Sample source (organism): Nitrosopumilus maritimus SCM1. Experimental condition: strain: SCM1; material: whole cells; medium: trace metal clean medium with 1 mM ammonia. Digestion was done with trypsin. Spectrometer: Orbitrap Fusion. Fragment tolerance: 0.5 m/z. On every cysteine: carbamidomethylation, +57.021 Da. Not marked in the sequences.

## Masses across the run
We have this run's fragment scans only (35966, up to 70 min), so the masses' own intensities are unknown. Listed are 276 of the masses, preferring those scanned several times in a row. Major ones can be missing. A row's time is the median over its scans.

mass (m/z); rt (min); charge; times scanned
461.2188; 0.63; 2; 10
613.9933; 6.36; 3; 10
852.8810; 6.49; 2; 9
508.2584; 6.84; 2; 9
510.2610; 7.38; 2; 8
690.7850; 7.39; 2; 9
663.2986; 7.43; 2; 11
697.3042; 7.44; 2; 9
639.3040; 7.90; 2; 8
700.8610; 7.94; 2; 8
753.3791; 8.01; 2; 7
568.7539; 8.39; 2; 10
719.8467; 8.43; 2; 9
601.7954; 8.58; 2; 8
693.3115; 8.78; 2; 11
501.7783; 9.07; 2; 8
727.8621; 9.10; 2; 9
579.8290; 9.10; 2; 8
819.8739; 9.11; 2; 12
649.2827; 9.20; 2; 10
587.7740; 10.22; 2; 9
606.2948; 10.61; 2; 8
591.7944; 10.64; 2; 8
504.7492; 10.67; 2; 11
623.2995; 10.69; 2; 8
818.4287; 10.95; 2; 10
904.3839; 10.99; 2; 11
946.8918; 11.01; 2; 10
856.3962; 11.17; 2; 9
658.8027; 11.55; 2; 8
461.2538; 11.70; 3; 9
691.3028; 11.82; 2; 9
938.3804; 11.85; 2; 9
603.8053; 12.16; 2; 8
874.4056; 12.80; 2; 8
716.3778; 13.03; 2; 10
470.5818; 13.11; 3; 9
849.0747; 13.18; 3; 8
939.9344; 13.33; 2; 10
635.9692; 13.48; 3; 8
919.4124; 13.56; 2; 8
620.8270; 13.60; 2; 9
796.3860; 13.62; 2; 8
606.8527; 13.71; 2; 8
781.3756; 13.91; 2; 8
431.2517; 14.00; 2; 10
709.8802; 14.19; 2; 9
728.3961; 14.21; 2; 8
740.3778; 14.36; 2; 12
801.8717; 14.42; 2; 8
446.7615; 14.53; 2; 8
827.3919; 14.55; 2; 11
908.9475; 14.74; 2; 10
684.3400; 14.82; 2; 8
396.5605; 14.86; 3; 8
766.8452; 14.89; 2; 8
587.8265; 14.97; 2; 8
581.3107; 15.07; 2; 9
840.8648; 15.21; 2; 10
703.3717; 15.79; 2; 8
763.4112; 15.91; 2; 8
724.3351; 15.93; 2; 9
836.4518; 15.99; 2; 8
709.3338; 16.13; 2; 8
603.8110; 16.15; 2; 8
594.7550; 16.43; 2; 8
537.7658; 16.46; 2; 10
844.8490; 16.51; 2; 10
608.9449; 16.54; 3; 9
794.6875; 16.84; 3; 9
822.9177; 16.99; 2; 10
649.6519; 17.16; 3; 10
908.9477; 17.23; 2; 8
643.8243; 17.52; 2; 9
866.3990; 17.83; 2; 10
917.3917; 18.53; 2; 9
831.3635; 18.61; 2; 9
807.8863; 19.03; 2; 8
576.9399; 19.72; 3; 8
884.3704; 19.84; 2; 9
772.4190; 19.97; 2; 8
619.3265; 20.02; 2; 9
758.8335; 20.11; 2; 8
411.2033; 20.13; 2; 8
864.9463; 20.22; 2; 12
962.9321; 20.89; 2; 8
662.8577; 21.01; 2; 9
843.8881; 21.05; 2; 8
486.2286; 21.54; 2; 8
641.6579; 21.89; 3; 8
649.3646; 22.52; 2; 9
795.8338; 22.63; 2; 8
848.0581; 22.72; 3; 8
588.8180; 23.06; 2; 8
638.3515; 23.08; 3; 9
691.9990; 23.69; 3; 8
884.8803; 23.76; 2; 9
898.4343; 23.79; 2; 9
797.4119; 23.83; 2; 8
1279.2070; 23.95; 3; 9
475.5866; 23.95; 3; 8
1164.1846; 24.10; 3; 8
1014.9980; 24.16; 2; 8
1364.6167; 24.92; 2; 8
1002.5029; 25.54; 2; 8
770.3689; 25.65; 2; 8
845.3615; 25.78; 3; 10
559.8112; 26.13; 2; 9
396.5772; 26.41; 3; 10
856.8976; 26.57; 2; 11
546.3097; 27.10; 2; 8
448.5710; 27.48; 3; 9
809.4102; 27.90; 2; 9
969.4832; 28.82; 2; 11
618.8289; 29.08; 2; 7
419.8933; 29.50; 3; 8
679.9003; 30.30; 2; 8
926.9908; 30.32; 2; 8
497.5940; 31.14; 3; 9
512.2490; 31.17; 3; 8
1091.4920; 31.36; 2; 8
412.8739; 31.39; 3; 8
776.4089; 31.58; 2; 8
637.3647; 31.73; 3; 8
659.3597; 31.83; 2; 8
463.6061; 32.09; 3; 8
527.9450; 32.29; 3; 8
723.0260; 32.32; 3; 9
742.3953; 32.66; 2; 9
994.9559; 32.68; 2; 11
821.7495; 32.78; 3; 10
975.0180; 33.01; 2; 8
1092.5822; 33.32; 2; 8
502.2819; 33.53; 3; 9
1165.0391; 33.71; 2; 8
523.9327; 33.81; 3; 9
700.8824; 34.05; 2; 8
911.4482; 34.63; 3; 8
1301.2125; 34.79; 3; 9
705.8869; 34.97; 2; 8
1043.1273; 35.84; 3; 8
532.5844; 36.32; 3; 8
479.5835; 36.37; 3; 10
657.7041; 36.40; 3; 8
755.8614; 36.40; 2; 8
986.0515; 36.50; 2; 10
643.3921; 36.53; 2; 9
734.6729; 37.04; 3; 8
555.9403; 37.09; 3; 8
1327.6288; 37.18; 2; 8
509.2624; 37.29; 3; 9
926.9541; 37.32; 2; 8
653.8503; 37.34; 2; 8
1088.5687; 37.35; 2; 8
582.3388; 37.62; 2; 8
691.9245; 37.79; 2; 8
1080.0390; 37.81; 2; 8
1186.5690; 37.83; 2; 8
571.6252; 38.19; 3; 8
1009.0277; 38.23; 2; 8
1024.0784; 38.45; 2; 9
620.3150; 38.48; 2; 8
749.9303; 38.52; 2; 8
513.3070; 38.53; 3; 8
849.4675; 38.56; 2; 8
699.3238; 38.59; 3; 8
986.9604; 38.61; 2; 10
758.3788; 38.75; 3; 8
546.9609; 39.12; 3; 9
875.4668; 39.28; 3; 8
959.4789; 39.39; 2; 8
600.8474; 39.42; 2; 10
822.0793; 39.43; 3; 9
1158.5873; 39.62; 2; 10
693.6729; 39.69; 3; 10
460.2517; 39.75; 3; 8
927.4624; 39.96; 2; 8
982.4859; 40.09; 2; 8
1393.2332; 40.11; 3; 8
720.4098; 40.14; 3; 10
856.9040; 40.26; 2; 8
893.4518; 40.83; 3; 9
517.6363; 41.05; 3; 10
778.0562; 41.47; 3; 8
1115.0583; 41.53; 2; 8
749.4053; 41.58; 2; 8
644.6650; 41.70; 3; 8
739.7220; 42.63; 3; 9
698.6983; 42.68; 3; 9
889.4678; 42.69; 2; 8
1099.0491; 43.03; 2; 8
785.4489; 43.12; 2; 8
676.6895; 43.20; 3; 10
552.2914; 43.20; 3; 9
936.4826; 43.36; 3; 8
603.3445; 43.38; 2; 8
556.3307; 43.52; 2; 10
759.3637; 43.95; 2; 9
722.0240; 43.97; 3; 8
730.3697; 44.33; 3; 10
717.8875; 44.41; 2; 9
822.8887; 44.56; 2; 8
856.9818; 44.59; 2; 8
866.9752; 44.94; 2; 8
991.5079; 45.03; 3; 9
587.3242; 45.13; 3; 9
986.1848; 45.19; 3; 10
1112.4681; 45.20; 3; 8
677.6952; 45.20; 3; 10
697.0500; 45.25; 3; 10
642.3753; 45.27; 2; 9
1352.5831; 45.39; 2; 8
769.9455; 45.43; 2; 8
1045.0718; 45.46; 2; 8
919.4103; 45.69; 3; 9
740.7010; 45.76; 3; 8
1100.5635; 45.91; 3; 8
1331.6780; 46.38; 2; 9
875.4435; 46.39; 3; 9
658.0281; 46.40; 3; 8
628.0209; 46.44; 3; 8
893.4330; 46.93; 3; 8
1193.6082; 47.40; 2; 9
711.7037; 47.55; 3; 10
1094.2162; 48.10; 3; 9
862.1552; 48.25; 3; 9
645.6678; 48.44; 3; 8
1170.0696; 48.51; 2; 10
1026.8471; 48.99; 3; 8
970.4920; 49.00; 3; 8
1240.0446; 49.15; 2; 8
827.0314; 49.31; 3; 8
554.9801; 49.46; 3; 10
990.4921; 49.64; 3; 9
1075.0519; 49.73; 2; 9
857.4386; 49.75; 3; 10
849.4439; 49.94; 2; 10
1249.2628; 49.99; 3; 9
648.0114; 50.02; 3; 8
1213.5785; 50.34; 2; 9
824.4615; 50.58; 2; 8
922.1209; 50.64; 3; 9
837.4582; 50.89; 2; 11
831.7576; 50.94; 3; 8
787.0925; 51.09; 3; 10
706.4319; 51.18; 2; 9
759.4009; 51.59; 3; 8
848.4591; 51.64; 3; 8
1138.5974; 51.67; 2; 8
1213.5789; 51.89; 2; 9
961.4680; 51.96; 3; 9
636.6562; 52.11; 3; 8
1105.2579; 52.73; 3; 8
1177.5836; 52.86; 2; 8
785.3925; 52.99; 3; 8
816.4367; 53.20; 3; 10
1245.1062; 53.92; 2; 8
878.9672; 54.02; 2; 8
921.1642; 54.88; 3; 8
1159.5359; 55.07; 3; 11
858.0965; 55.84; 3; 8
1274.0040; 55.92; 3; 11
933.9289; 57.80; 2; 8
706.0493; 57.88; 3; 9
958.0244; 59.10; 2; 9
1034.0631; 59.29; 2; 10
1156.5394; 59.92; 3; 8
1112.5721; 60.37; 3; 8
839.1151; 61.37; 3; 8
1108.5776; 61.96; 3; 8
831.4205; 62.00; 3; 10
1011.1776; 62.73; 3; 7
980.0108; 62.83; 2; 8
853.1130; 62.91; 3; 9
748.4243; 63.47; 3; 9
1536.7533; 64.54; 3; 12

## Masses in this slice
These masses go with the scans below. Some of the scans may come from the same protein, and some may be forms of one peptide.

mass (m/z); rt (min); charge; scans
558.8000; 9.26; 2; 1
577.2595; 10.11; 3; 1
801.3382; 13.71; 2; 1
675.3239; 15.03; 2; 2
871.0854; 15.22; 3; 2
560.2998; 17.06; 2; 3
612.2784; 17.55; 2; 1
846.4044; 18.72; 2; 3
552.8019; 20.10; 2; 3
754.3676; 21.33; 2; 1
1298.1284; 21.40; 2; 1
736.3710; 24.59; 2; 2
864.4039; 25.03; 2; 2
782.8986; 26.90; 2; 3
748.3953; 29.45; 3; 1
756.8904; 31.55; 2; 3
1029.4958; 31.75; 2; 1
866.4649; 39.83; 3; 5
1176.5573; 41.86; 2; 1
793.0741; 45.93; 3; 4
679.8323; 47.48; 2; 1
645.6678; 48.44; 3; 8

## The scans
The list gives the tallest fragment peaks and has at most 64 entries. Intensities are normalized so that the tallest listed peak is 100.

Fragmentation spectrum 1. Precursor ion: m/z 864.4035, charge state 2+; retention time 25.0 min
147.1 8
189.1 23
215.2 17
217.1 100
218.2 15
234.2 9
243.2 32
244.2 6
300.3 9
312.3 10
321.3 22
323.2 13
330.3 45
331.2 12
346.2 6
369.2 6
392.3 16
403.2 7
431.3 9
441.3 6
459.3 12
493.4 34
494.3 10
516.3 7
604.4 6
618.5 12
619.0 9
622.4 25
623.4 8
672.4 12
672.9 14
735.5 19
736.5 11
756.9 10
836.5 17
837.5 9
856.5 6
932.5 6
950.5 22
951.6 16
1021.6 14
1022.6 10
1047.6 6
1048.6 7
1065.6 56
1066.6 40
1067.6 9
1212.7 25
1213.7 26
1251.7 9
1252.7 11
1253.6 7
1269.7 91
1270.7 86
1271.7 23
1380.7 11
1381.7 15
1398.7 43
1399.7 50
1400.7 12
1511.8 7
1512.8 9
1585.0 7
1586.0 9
Fragment assignments: 147.1 y1; 189.1 a2; 217.1 b2; 234.2 y2; 312.3 b3-H2O; 321.3 y3; 330.3 b3; 392.3 y4; 431.3 a4; 441.3 b4-H2O; 459.3 b4; 493.4 y5; 494.3 y5 iso1; 516.3 b5; 604.4 y6-H2O; 622.4 y6; 623.4 y6 iso1; 735.5 y7; 736.5 y7 iso1; 836.5 y8; 837.5 y8 iso1; 932.5 y9-H2O; 950.5 y9; 951.6 y9 iso1; 1047.6 y10-H2O; 1048.6 y10-NH3; 1065.6 y10; 1066.6 y10 iso1; 1212.7 y11; 1251.7 y12-H2O; 1252.7 y12-NH3; 1253.6 y12-NH3 iso1; 1269.7 y12; 1270.7 y12 iso1; 1380.7 y13-H2O; 1381.7 y13-NH3; 1398.7 y13; 1511.8 y14
Hits:
  SEIEGFDNTLETASSK (prob. 99%)
From: Uncharacterized protein (Nmar_1546, A9A4Y8)

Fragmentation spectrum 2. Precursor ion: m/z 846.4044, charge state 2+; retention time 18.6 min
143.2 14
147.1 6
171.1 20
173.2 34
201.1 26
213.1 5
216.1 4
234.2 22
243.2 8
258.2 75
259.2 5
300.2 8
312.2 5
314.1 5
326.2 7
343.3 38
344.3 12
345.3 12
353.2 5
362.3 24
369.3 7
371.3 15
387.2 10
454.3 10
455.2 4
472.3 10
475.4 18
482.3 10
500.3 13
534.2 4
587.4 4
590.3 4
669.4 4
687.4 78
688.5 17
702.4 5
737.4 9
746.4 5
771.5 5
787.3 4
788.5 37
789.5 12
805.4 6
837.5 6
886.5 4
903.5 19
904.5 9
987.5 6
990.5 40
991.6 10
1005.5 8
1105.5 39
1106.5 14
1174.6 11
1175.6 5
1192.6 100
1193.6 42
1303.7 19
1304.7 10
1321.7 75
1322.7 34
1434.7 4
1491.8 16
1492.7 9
Fragment assignments: 147.1 y1; 173.2 a2; 201.1 b2; 216.1 y2-H2O; 234.2 y2; 258.2 b3; 343.3 a4; 345.3 y3-NH3; 353.2 b4-H2O; 362.3 y3; 371.3 b4; 472.3 a5; 475.4 y4; 482.3 b5-H2O; 500.3 b5; 587.4 b6; 590.3 y5; 669.4 y6-H2O; 687.4 y6; 688.5 y6 iso1; 702.4 b7; 737.4 y14-H2O++; 746.4 y14++; 788.5 y7; 789.5 b8; 837.5 precursor-H2O++; 903.5 y8; 904.5 b9; 987.5 b10-H2O; 990.5 y9; 991.6 y9 iso1; 1005.5 b10; 1105.5 y10; 1106.5 y10 iso1; 1174.6 y11-H2O; 1192.6 y11; 1193.6 y11 iso1; 1303.7 y12-H2O; 1304.7 y12-H2O iso1; 1321.7 y12; 1322.7 y12 iso1; 1434.7 y13; 1491.8 y14; 1492.7 y14 iso1
Hits:
  SLGLESDSDTPDIQSK (prob. 99%)
From: Rhodanese domain protein (Nmar_0680, A9A487)

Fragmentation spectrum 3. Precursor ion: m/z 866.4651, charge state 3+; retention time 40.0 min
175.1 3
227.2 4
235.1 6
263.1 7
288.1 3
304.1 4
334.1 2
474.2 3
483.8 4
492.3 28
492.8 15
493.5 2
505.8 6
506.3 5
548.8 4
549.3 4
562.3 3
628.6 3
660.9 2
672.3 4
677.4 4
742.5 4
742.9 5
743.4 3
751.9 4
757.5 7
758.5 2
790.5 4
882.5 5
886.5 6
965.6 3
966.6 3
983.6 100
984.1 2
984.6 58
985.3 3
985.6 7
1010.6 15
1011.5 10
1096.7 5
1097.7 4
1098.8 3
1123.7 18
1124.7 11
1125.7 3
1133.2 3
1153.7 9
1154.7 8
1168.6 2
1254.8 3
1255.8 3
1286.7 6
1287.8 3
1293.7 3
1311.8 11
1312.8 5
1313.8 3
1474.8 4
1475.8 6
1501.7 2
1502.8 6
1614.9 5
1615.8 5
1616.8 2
Fragment assignments: 175.1 y1; 235.1 a2; 263.1 b2; 288.1 y2; 334.1 b3; 492.3 y8++; 505.8 b9++; 548.8 y9++; 672.3 b12++; 742.5 b14-H2O++; 757.5 y6; 758.5 y6 iso1; 882.5 b8; 886.5 y7; 965.6 y8-H2O; 966.6 y8-NH3; 983.6 y8; 1010.6 b9; 1011.5 b9 iso1; 1096.7 y9; 1097.7 y9 iso1; 1123.7 b10; 1124.7 b10 iso1; 1153.7 y10; 1154.7 y10 iso1; 1254.8 y11; 1255.8 y11 iso1; 1286.7 b11; 1287.8 b11 iso1; 1311.8 y12; 1312.8 y12 iso1; 1474.8 y13; 1501.7 b14; 1614.9 b15; 1615.8 b15 iso1
Hits:
  VYAPSHNLQIYGTGLPEENLILR (prob. 99%)
From: Uncharacterized protein (Nmar_1546, A9A4Y8)

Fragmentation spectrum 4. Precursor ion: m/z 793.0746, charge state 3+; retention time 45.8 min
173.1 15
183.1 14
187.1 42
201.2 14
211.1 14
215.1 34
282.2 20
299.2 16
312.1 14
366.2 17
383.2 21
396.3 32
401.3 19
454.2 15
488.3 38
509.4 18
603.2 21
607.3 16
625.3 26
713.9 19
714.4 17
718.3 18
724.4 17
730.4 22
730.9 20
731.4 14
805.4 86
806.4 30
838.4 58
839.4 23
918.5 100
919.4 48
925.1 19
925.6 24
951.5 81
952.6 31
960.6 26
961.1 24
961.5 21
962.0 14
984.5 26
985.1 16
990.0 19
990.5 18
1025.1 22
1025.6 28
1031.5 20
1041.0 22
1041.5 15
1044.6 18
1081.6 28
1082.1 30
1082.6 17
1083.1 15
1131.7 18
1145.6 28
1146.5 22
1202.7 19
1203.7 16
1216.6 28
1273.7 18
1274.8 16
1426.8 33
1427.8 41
Fragment assignments: 201.2 y3++; 366.2 b3; 383.2 y3-H2O; 401.3 y3; 488.3 y4; 603.2 y5; 607.3 b6-H2O; 625.3 b6; 713.9 y13++; 718.3 y6; 724.4 b7; 730.4 b14++; 805.4 y7; 806.4 y7 iso1; 838.4 b8; 839.4 b8 iso1; 918.5 y8; 919.4 y8 iso1; 951.5 b9; 952.6 b9 iso1; 1031.5 y9; 1131.7 y21++; 1145.6 y10; 1146.5 y10 iso1; 1216.6 y11; 1426.8 y13
Hits:
  DHISTAVNLPLANLLSDDSPER (prob. 99%)
From: Rhodanese domain protein (Nmar_0680, A9A487)

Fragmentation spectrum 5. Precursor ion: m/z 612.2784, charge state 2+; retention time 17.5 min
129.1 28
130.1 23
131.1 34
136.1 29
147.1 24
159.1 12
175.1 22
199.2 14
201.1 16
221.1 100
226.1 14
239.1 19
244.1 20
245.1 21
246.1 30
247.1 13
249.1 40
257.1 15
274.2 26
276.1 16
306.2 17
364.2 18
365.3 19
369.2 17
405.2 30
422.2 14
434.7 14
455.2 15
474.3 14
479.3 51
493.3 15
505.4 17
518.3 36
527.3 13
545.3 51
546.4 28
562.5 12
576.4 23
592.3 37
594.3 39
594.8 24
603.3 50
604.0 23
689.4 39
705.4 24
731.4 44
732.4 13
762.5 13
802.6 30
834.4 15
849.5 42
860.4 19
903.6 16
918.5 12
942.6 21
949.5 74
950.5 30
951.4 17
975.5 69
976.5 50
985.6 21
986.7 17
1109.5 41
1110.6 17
Fragment assignments: 159.1 imm W; 175.1 y1; 221.1 a2; 249.1 b2; 364.2 b3; 474.3 y4; 493.3 b4; 545.3 y5; 603.3 precursor-H2O++; 731.4 y6; 860.4 y7 or b7-H2O; 975.5 y8; 976.5 y8 iso1
Hits:
  TFDEWAQNGR (prob. 95%)
From: Methyltransferase type 11 (Nmar_0629, A9A396)

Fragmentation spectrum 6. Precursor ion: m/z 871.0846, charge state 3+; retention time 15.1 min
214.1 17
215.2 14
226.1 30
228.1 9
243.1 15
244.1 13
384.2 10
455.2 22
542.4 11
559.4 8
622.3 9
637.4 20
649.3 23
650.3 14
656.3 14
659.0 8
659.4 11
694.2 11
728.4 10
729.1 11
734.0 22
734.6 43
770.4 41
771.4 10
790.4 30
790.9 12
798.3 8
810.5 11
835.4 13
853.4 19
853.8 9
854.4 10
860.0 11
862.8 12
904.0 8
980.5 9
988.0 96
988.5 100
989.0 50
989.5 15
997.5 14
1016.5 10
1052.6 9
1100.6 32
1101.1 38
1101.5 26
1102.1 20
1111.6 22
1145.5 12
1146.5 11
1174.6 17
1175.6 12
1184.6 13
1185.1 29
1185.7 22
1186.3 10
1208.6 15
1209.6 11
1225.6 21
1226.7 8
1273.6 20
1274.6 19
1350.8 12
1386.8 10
Fragment assignments: 214.1 b2; 226.1 y2-H2O; 244.1 y2; 455.2 y4; 542.4 y5; 637.4 b11++; 656.3 y6; 734.0 y13++; 770.4 y7; 771.4 y7 iso1; 798.3 b7 or y14++; 980.5 y9-NH3; 988.5 a9; 997.5 y9; 1016.5 b9; 1111.6 y10; 1145.5 b10; 1146.5 b10 iso1; 1184.6 b21++; 1208.6 y11-NH3; 1209.6 y11-NH3 iso1; 1225.6 y11; 1226.7 y11 iso1; 1273.6 b11; 1274.6 b11 iso1; 1386.8 b12
Hits:
  VNVSNHFM(+15.99)AEQINNQVNNSPNPK (prob. 98%)
From: MIP18 family-like domain-containing protein (Nmar_0262, A9A330)

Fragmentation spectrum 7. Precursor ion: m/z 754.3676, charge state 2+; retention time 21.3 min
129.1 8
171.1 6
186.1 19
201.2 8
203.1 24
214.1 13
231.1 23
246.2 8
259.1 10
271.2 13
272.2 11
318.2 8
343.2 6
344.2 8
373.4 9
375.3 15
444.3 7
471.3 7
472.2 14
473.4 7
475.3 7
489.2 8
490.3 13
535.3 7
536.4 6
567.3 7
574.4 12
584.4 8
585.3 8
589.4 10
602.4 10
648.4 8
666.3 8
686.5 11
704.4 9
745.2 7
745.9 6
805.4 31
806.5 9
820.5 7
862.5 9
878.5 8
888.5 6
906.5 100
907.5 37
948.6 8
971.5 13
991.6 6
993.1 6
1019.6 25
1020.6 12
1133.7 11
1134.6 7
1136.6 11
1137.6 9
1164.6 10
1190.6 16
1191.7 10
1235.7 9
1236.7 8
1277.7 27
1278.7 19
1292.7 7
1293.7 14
Fragment assignments: 203.1 a2; 214.1 b2-NH3; 231.1 b2; 271.2 y2-NH3; 318.2 b3; 375.3 y3 or b4; 471.3 b5-H2O; 472.2 b5-NH3; 489.2 b5; 490.3 y4; 567.3 y10++; 574.4 a6; 584.4 b6-H2O; 585.3 b6-NH3; 589.4 y5; 602.4 b6; 686.5 y6-H2O or b7-NH3; 704.4 y6; 805.4 y7; 806.5 y7 iso1; 888.5 y8-H2O; 906.5 y8; 907.5 y8 iso1; 1019.6 y9; 1020.6 y9 iso1; 1133.7 y10; 1134.6 y10 iso1; 1190.6 y11; 1191.7 y11 iso1; 1277.7 y12; 1278.7 y12 iso1
Hits:
  TESGNITTDVDSLR (prob. 99%)
From: Rhodanese domain protein (Nmar_0680, A9A487)

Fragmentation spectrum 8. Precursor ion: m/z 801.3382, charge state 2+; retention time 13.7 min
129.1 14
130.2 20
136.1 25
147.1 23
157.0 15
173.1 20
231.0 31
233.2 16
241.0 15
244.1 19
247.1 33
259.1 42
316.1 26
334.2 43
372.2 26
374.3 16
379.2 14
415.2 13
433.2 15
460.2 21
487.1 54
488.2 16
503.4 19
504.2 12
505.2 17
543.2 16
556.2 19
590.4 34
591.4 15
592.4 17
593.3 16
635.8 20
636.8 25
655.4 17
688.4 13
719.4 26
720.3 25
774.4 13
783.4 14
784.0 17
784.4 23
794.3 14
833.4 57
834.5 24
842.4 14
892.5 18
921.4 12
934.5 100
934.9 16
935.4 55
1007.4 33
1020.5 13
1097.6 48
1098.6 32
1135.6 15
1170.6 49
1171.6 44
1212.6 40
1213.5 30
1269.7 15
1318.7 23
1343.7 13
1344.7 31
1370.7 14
Fragment assignments: 129.1 y1-H2O; 136.1 imm Y; 147.1 y1; 231.0 a2; 259.1 b2; 372.2 b3-H2O; 374.3 y3; 487.1 b4-H2O; 488.2 b4-H2O iso1; 503.4 y4; 505.2 b4; 590.4 y5; 591.4 y5 iso1; 719.4 y6; 833.4 y7; 834.5 y7 iso1; 934.5 y8; 1097.6 y9; 1098.6 y9 iso1; 1212.6 y10; 1213.5 y10 iso1; 1343.7 y11
Hits:
  EEMDYTNESENLK (prob. 99%)
From: ABC-1 domain protein (Nmar_1709, A9A2S8)

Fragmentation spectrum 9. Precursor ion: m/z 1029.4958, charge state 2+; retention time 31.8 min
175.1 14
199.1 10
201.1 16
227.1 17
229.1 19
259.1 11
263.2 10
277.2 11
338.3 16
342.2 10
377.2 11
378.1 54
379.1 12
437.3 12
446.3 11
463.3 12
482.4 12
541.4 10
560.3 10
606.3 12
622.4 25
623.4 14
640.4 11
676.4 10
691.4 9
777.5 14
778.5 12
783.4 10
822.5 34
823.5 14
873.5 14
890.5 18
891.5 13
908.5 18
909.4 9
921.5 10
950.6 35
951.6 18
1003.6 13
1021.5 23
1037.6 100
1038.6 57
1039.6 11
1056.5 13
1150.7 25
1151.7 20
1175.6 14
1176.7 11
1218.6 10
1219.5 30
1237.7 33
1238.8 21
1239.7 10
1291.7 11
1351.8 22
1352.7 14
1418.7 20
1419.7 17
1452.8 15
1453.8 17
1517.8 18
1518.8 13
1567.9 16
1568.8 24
Fragment assignments: 175.1 y1; 263.2 b2; 338.3 y2; 378.1 b3; 379.1 b3 iso1; 437.3 y3; 463.3 a4; 606.3 b5; 622.4 y5; 676.4 y13++; 822.5 y7; 823.5 y7 iso1; 890.5 b8-H2O; 908.5 b8; 909.4 b8 iso1; 950.6 y9; 951.6 y9 iso1; 1003.6 b9-H2O; 1021.5 b9; 1037.6 y10; 1038.6 y10 iso1; 1150.7 y11; 1151.7 y11 iso1; 1218.6 b12-H2O; 1219.5 b12-NH3; 1237.7 y12; 1238.8 y12 iso1; 1351.8 y13; 1352.7 y13 iso1; 1418.7 b14-H2O; 1419.7 b14-H2O iso1; 1452.8 y14; 1453.8 y14 iso1; 1567.9 y15
Hits:
  FDDIDTNSISGASLGQVYR (prob. 99%)
From: ABC-1 domain protein (Nmar_1709, A9A2S8)

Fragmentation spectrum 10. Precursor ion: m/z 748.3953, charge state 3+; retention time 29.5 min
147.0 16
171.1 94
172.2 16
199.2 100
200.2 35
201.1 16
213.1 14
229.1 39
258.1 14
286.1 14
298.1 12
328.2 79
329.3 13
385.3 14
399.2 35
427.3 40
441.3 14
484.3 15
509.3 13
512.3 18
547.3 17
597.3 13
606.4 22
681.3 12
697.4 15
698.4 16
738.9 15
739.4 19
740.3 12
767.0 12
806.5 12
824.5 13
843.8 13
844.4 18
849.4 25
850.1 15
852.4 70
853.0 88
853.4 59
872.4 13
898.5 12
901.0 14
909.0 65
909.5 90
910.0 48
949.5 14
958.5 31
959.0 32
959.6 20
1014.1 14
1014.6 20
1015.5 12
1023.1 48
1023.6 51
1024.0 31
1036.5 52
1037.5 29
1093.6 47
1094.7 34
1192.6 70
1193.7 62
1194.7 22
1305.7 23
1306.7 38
Fragment assignments: 147.0 y1; 171.1 a2; 199.2 b2; 258.1 y2-NH3; 328.2 b3; 427.3 b4; 509.3 y4; 606.4 y17+++; 697.4 y6; 767.0 y14++; 852.4 y16++; 909.0 y17++; 949.5 y8; 958.5 y18++; 1014.1 y19-H2O++; 1023.1 y19++; 1036.5 y9; 1037.5 y9 iso1; 1192.6 y11; 1193.7 y11 iso1; 1305.7 y12
Hits:
  VVEVIGNNLIGVSHDSTSFQK (prob. 99%)
From: Uncharacterized protein (Nmar_1067, A9A4I5)

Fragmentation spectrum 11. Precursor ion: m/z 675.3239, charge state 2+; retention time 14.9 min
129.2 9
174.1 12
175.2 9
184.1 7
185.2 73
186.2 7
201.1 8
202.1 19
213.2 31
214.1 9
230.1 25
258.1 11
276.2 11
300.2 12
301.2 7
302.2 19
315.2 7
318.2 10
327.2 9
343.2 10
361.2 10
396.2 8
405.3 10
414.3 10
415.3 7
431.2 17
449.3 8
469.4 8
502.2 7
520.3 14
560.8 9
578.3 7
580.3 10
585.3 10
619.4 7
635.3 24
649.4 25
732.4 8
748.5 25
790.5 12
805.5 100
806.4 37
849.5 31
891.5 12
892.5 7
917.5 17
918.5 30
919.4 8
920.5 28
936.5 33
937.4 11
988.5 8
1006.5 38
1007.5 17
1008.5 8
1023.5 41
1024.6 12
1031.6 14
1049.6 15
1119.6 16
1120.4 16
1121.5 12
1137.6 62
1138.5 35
Fragment assignments: 175.2 y1; 185.2 a2; 213.2 b2; 258.1 y2-H2O; 276.2 y2; 327.2 b3; 396.2 b4-H2O; 405.3 y3; 414.3 b4; 502.2 y4-H2O; 520.3 y4; 585.3 b6-NH3; 635.3 y5; 748.5 y6; 805.5 y7; 806.4 y7 iso1; 917.5 a9; 936.5 y8; 937.4 y8 iso1; 1006.5 y9-NH3; 1007.5 y9-NH3 iso1; 1023.5 y9; 1024.6 y9 iso1; 1137.6 y10; 1138.5 y10 iso1
Hits:
  LVNSMGIDDETR (prob. 99%)
From: Rhodanese domain protein (Nmar_0680, A9A487)

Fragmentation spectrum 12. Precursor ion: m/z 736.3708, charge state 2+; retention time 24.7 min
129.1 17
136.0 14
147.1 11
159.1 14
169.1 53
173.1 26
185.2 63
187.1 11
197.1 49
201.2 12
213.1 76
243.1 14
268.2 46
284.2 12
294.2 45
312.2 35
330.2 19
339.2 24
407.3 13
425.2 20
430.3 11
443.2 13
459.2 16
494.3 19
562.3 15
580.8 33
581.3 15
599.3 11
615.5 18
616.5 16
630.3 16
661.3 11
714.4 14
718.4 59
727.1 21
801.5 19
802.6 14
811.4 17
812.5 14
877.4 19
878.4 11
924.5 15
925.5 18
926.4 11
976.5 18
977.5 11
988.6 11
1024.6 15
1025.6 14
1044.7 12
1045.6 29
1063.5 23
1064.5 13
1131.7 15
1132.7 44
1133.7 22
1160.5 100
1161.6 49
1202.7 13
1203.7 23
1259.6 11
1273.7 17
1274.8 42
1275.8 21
Fragment assignments: 129.1 y1-H2O; 136.0 imm Y; 147.1 y1; 185.2 a2; 213.1 b2; 284.2 a3; 294.2 b3-H2O; 312.2 b3; 580.8 y10++; 599.3 y5; 630.3 y11++; 714.4 y6; 877.4 y7; 878.4 y7 iso1; 976.5 y8; 977.5 y8 iso1; 988.6 b9; 1063.5 y9; 1064.5 y9 iso1; 1160.5 y10; 1161.6 y10 iso1; 1259.6 y11
Hits:
  VIVPSVYDDYSSK (prob. 99%)
From: ABC-1 domain protein (Nmar_1709, A9A2S8)

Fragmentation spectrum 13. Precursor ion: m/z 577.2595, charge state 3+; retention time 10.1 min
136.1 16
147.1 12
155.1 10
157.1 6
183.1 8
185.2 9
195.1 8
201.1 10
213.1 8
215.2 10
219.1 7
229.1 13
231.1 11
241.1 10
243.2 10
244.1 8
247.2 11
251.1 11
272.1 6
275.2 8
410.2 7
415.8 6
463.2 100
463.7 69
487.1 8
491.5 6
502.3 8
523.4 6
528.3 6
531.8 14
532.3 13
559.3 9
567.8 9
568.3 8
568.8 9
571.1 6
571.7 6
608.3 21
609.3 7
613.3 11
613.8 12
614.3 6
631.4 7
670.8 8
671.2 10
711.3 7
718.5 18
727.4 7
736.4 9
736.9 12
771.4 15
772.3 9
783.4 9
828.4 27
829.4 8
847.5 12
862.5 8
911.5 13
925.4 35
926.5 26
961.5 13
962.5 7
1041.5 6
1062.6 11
Compared with scan 8, this peptide measures about 128.09 Da heavier. Recurring here: scan 8's y1. Moved by the same mass: scan 8's y3 to 502.3 (y4 here), y4 to 631.4 (y5 here), y5 to 718.5 (y6 here), y6 to 847.5 (y7 here), y7 to 961.5 (y8 here).
Fragment assignments: 136.1 imm Y; 147.1 y1; 231.1 a2; 241.1 b2-H2O; 275.2 y2; 487.1 b4-H2O; 502.3 y4; 531.8 y9++; 613.8 y10++; 631.4 y5; 670.8 y11++; 718.5 y6; 727.4 y12-H2O++; 736.4 y12++; 783.4 b13-H2O++; 847.5 y7; 961.5 y8; 962.5 y8 iso1; 1062.6 y9
Hits:
  EEMDYTNESENLKK (prob. 99%)
From: ABC-1 domain protein (Nmar_1709, A9A2S8)

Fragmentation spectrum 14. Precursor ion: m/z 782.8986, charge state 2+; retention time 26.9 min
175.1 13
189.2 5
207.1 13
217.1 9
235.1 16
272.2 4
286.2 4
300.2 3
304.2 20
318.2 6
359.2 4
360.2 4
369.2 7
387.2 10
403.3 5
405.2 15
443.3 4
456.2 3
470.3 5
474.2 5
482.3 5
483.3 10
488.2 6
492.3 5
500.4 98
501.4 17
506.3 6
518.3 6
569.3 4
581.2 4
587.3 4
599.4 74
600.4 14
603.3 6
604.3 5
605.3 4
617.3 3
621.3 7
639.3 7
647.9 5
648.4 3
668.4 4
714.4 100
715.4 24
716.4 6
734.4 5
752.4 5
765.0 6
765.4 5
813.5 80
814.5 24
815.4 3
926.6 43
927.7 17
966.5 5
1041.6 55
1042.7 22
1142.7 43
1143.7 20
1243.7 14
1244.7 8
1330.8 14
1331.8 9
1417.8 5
Fragment assignments: 175.1 y1; 207.1 a2; 217.1 b2-H2O; 235.1 b2; 286.2 y2-H2O; 304.2 b3-H2O or y2; 403.3 y3; 405.2 b4-H2O; 482.3 y4-H2O; 483.3 y4-NH3; 500.4 y4; 501.4 y4 iso1; 506.3 b5-H2O; 599.4 y5; 600.4 y5 iso1; 621.3 b6-H2O; 639.3 b6; 714.4 y6; 715.4 y6 iso1; 734.4 b7-H2O; 752.4 b7; 813.5 y7; 814.5 y7 iso1; 926.6 y8; 927.7 y8 iso1; 966.5 b9; 1041.6 y9; 1042.7 y9 iso1; 1142.7 y10; 1143.7 y10 iso1; 1243.7 y11; 1244.7 y11 iso1; 1330.8 y12; 1331.8 y12 iso1; 1417.8 y13
Hits:
  FSSTTDLVDVPVER (prob. 99%)
From: Uncharacterized protein (Nmar_1546, A9A4Y8)

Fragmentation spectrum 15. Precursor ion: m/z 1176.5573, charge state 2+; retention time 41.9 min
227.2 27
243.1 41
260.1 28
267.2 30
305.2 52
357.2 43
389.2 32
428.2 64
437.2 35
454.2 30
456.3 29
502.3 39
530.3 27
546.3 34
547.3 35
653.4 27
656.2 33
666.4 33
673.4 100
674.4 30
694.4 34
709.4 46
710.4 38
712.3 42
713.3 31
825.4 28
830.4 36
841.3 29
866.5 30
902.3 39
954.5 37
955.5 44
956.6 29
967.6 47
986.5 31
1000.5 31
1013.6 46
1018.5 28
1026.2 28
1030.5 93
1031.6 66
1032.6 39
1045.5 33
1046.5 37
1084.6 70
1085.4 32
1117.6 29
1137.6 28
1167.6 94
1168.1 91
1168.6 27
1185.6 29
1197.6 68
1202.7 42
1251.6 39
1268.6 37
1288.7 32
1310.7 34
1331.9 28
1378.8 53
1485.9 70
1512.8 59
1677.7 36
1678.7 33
Fragment assignments: 267.2 b2; 305.2 y3; 530.3 y5-NH3; 547.3 y5; 694.4 b6-H2O; 710.4 y6; 712.3 b6; 825.4 y7; 1013.6 y9; 1084.6 y10; 1085.4 y10 iso1; 1137.6 b10-H2O; 1167.6 precursor-H2O++; 1197.6 y11; 1268.6 b11; 1310.7 y12; 1512.8 y14
Hits:
  EHSMNLQSDILATSDYLESAK (prob. 99%)
From: Rhodanese domain protein (Nmar_0680, A9A487)

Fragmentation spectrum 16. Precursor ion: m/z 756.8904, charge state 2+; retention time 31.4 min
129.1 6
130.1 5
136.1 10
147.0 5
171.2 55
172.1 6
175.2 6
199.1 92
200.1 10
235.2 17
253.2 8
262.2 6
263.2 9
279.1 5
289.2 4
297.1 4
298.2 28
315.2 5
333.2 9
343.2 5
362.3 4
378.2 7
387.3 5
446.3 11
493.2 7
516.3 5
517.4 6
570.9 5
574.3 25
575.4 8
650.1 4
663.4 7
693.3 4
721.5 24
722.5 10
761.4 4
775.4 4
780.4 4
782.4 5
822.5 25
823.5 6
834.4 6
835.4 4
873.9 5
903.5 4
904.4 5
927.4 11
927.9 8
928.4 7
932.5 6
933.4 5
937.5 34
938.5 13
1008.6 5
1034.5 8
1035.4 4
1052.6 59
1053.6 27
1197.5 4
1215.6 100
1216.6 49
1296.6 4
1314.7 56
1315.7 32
Fragment assignments: 136.1 imm Y; 171.2 a2; 175.2 y1; 199.1 b2; 262.2 y2; 298.2 b3; 315.2 y3-H2O; 333.2 y3; 446.3 y4; 517.4 y5; 574.3 y6; 575.4 y6 iso1; 663.4 a6; 721.5 y7; 722.5 y7 iso1; 775.4 b7-NH3; 822.5 y8; 823.5 y8 iso1; 937.5 y9; 938.5 y9 iso1; 1034.5 y10-H2O; 1052.6 y10; 1053.6 y10 iso1; 1197.5 y11-H2O; 1215.6 y11; 1216.6 y11 iso1; 1296.6 y12-H2O; 1314.7 y12; 1315.7 y12 iso1
Hits:
  VVVYDDTFGALASR (prob. 99%)
From: Rhodanese domain protein (Nmar_0680, A9A487)

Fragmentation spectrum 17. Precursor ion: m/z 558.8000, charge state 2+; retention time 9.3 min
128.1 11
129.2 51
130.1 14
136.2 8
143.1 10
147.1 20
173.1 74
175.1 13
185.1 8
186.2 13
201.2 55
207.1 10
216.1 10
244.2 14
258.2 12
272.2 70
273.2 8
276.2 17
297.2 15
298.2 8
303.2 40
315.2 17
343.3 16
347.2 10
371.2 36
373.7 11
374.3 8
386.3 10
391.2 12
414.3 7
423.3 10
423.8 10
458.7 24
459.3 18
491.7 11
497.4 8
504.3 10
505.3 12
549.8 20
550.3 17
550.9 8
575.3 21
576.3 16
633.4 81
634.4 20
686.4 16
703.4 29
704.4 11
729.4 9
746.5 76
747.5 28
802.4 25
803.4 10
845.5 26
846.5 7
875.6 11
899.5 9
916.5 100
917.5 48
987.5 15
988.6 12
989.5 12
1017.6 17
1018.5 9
Fragment assignments: 129.2 y1-H2O; 147.1 y1; 173.1 a2; 201.2 b2; 258.2 y2-H2O; 276.2 y2; 297.2 b3-H2O; 315.2 b3; 374.3 y3-NH3; 386.3 a4; 391.2 y3; 414.3 b4; 458.7 y8++; 504.3 y4; 549.8 precursor-H2O++; 575.3 y5; 686.4 y6-NH3; 703.4 y6; 704.4 y6 iso1; 802.4 y7; 803.4 y7 iso1; 899.5 y8-NH3; 916.5 y8; 917.5 y8 iso1; 1017.6 y9; 1018.5 y9 iso1
Hits:
  VTNVQALDEK (prob. 99%)
From: ABC-1 domain protein (Nmar_1709, A9A2S8)

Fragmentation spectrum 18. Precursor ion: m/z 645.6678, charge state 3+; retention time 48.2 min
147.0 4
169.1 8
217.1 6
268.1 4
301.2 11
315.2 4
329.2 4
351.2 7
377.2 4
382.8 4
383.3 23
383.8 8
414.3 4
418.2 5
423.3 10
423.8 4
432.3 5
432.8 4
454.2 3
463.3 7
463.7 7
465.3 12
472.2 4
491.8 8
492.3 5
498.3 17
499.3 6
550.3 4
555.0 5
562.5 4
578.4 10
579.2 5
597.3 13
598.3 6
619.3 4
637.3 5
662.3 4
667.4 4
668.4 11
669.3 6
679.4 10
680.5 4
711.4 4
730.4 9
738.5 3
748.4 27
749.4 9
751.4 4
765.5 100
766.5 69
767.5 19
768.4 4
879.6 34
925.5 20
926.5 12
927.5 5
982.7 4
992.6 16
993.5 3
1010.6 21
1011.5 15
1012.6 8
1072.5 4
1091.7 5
Fragment assignments: 351.2 y3; 383.3 y7++; 423.3 b8-H2O++; 432.3 b8++; 463.3 y8++; 465.3 b4; 498.3 y4; 499.3 y4 iso1; 578.4 b5; 579.2 b5 iso1; 597.3 y5; 598.3 y5 iso1; 668.4 y6; 679.4 b6 or y12++; 738.5 a7; 748.4 b7-H2O or y7-NH3; 765.5 y7; 925.5 y8; 926.5 y8 iso1; 992.6 b9-H2O; 993.5 b9-H2O iso1; 1010.6 b9; 1011.5 b9 iso1
Hits:
  VDLHLTSPFCPAVFGFK (prob. 99%)
From: MIP18 family-like domain-containing protein (Nmar_0262, A9A330)

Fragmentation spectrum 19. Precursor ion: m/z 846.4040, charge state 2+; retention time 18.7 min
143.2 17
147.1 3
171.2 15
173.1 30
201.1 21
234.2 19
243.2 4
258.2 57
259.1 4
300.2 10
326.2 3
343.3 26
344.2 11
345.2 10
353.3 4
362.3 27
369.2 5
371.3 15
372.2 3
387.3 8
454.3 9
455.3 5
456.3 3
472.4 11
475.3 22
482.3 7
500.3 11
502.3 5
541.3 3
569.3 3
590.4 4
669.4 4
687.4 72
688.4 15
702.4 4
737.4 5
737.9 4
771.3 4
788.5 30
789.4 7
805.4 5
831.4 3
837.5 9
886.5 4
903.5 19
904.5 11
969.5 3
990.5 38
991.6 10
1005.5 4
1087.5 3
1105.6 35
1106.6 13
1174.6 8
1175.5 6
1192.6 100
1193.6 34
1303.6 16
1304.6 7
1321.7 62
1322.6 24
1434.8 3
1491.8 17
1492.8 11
The same precursor as scan 2 and at about the same time. Recurring here: that scan's y7, y8, y9, y10, y11, y12, y13 and y14.
Fragment assignments: 147.1 y1; 173.1 a2; 201.1 b2; 234.2 y2; 258.2 b3; 343.3 a4; 353.3 b4-H2O; 362.3 y3; 371.3 b4; 372.2 b4 iso1; 472.4 a5; 475.3 y4; 482.3 b5-H2O; 500.3 b5; 569.3 b6-H2O; 590.4 y5; 669.4 y6-H2O; 687.4 y6; 688.4 y6 iso1; 702.4 b7; 737.4 y14-H2O++; 788.5 y7; 789.4 b8; 837.5 precursor-H2O++; 903.5 y8; 990.5 y9; 991.6 y9 iso1; 1005.5 b10; 1087.5 y10-H2O; 1105.6 y10; 1106.6 y10 iso1; 1174.6 y11-H2O; 1192.6 y11; 1193.6 y11 iso1; 1303.6 y12-H2O; 1321.7 y12; 1322.6 y12 iso1; 1434.8 y13; 1491.8 y14; 1492.8 y14 iso1
Hits:
  SLGLESDSDTPDIQSK (prob. 99%)
From: Rhodanese domain protein (Nmar_0680, A9A487)

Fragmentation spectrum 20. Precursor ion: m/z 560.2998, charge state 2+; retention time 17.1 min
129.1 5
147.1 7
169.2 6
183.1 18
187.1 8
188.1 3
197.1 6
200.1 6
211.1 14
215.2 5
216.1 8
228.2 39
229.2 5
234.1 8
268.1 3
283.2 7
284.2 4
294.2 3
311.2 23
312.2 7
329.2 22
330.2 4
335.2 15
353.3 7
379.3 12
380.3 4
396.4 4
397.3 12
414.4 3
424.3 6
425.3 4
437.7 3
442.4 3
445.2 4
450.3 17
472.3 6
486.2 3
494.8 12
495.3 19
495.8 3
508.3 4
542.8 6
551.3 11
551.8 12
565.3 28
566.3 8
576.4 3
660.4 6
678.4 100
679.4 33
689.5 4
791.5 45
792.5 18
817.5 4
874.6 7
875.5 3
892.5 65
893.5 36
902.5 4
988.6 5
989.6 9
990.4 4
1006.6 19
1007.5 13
Fragment assignments: 129.1 y1-H2O; 147.1 y1; 200.1 a2; 211.1 b2-NH3; 216.1 y2-H2O; 228.2 b2; 234.1 y2; 283.2 y5++; 311.2 b3-H2O; 329.2 b3; 335.2 y3; 396.4 y7++; 424.3 b4-H2O; 442.4 b4; 450.3 y4; 494.8 y9-H2O++; 551.3 precursor-H2O++; 565.3 y5; 566.3 y5 iso1; 660.4 y6-H2O; 678.4 y6; 679.4 y6 iso1; 791.5 y7; 792.5 y7 iso1; 874.6 y8-H2O; 892.5 y8; 893.5 y8 iso1; 988.6 y9-H2O; 989.6 y9-NH3; 1006.6 y9; 1007.5 y9 iso1
Hits:
  LNTILDDTSK (prob. 99%)
From: Uncharacterized protein (Nmar_1546, A9A4Y8)

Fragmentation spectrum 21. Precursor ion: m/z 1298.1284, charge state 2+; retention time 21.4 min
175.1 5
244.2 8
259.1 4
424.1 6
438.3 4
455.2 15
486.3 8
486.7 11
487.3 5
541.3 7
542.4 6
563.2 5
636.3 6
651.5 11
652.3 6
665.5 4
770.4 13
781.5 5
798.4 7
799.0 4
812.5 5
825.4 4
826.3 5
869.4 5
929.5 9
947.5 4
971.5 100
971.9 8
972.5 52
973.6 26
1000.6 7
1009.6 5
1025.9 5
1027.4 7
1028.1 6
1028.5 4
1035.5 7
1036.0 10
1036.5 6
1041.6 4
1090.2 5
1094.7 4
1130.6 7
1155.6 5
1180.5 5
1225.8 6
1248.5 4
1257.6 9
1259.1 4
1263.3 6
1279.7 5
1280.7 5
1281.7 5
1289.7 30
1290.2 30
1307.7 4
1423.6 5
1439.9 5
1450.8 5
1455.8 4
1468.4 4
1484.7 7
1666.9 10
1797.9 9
Relative to scan 6, this peptide measures about 15.99 Da lighter. Shared peaks include that scan's y2, y4, y5 and y7. Shifted by that mass: scan 6's b9 to 1000.6, b11 to 1257.6.
Fragment assignments: 244.2 y2; 438.3 y4-NH3; 455.2 y4; 486.3 a5; 542.4 y5; 651.5 b6; 770.4 y7; 781.5 b7-NH3; 798.4 b7; 869.4 y8; 929.5 b8; 1000.6 b9; 1041.6 y18++; 1248.5 y22++; 1257.6 b11; 1484.7 b13; 1666.9 y15; 1797.9 y16
Hits:
  VNVSNHFMAEQINNQVNNSPNPK (prob. 99%)
From: MIP18 family-like domain-containing protein (Nmar_0262, A9A330)

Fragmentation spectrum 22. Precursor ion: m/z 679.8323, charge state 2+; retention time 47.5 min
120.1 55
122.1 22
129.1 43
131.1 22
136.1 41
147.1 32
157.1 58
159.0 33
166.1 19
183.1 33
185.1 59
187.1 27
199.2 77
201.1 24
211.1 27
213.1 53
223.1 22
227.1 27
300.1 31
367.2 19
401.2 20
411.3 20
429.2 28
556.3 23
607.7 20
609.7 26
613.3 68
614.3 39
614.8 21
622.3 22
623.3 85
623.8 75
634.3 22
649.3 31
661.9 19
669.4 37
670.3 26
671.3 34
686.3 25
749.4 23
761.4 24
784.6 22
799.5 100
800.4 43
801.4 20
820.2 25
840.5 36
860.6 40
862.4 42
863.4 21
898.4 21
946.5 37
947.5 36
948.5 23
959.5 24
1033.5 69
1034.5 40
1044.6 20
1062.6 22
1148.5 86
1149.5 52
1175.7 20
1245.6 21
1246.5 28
Fragment assignments: 120.1 imm F; 136.1 imm Y; 157.1 y1-H2O; 159.0 imm W; 183.1 a2; 211.1 b2; 556.3 y4; 613.3 y5; 623.3 y10++; 799.5 y6; 800.4 y6 iso1; 946.5 y7; 1033.5 y8; 1034.5 y8 iso1; 1148.5 y9; 1149.5 y9 iso1; 1245.6 y10
Hits:
  LPDSFWGYFAR (prob. 99%)
From: Uncharacterized protein (Nmar_1067, A9A4I5)

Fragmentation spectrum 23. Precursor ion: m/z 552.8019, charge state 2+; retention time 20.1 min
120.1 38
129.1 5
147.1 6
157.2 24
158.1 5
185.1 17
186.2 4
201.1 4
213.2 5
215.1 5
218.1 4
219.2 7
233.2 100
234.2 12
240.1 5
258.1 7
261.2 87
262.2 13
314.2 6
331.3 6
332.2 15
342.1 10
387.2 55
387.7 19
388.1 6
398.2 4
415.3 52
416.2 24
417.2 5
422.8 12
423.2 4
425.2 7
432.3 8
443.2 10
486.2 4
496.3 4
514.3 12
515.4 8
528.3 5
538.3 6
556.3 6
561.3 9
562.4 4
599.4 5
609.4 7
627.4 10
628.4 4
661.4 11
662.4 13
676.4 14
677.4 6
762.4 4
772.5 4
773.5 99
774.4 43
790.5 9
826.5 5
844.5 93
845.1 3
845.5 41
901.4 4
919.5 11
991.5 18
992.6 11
Fragment assignments: 120.1 imm F; 129.1 y1-H2O; 147.1 y1; 201.1 y2-NH3; 218.1 y2; 233.2 a2; 261.2 b2; 331.3 y3; 332.2 b3; 387.2 y7++; 415.3 y4-NH3; 422.8 y8++; 432.3 y4; 496.3 y9++; 561.3 y5; 562.4 y5 iso1; 676.4 y6; 677.4 y6 iso1; 773.5 y7; 826.5 y8-H2O; 844.5 y8; 991.5 y9; 992.6 y9 iso1
Hits:
  LFAPDETIAK (prob. 99%)
From: Uncharacterized protein (Nmar_1546, A9A4Y8)

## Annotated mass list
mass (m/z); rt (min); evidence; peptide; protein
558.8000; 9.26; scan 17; VTNVQALDEK; ABC-1 domain protein (A9A2S8)
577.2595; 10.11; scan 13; EEMDYTNESENLKK; ABC-1 domain protein (A9A2S8)
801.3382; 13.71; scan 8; EEMDYTNESENLK; ABC-1 domain protein (A9A2S8)
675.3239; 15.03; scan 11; LVNSMGIDDETR; Rhodanese domain protein (A9A487)
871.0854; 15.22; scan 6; VNVSNHFM(+15.99)AEQINNQVNNSPNPK; MIP18 family-like domain-containing protein (A9A330)
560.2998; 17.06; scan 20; LNTILDDTSK; Uncharacterized protein (A9A4Y8)
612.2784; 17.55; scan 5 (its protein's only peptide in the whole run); TFDEWAQNGR; Methyltransferase type 11 (A9A396) (rests on one peptide)
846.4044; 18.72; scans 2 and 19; SLGLESDSDTPDIQSK; Rhodanese domain protein (A9A487)
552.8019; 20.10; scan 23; LFAPDETIAK; Uncharacterized protein (A9A4Y8)
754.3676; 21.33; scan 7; TESGNITTDVDSLR; Rhodanese domain protein (A9A487)
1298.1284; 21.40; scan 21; VNVSNHFMAEQINNQVNNSPNPK; MIP18 family-like domain-containing protein (A9A330)
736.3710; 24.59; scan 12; VIVPSVYDDYSSK; ABC-1 domain protein (A9A2S8)
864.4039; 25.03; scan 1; SEIEGFDNTLETASSK; Uncharacterized protein (A9A4Y8)
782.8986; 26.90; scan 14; FSSTTDLVDVPVER; Uncharacterized protein (A9A4Y8)
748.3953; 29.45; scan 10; VVEVIGNNLIGVSHDSTSFQK; Uncharacterized protein (A9A4I5)
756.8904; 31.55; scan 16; VVVYDDTFGALASR; Rhodanese domain protein (A9A487)
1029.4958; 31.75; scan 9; FDDIDTNSISGASLGQVYR; ABC-1 domain protein (A9A2S8)
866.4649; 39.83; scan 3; VYAPSHNLQIYGTGLPEENLILR; Uncharacterized protein (A9A4Y8)
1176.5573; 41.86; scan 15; EHSMNLQSDILATSDYLESAK; Rhodanese domain protein (A9A487)
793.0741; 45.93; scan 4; DHISTAVNLPLANLLSDDSPER; Rhodanese domain protein (A9A487)
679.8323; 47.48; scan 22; LPDSFWGYFAR; Uncharacterized protein (A9A4I5)
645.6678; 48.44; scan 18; VDLHLTSPFCPAVFGFK; MIP18 family-like domain-containing protein (A9A330)

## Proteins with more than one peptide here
- Scans 1, 3, 14, 20 and 23: 5 peptides of Uncharacterized protein (Nmar_1546, A9A4Y8). These scans cover residues 43-75, 126-139, 255-264 and 271-286 of its 334 residues.
- Scans 2, 4, 7, 11, 15, 16 and 19: 6 peptides of Rhodanese domain protein (Nmar_0680, A9A487). These scans cover residues 2-15, 37-58, 62-87 and 112-148 of its 265 residues.
- Scans 6, 18 and 21: 2 peptides of MIP18 family-like domain-containing protein (Nmar_0262, A9A330). These scans cover residues 57-73 and 93-115 of its 118 residues.
- Scans 8, 9, 12, 13 and 17: 5 peptides of ABC-1 domain protein (Nmar_1709, A9A2S8). These scans cover residues 110-128, 188-201, 212-224 and 237-246 of its 514 residues.
- Scans 10 and 22: 2 peptides of Uncharacterized protein (Nmar_1067, A9A4I5). These scans cover residues 10-41 of its 81 residues.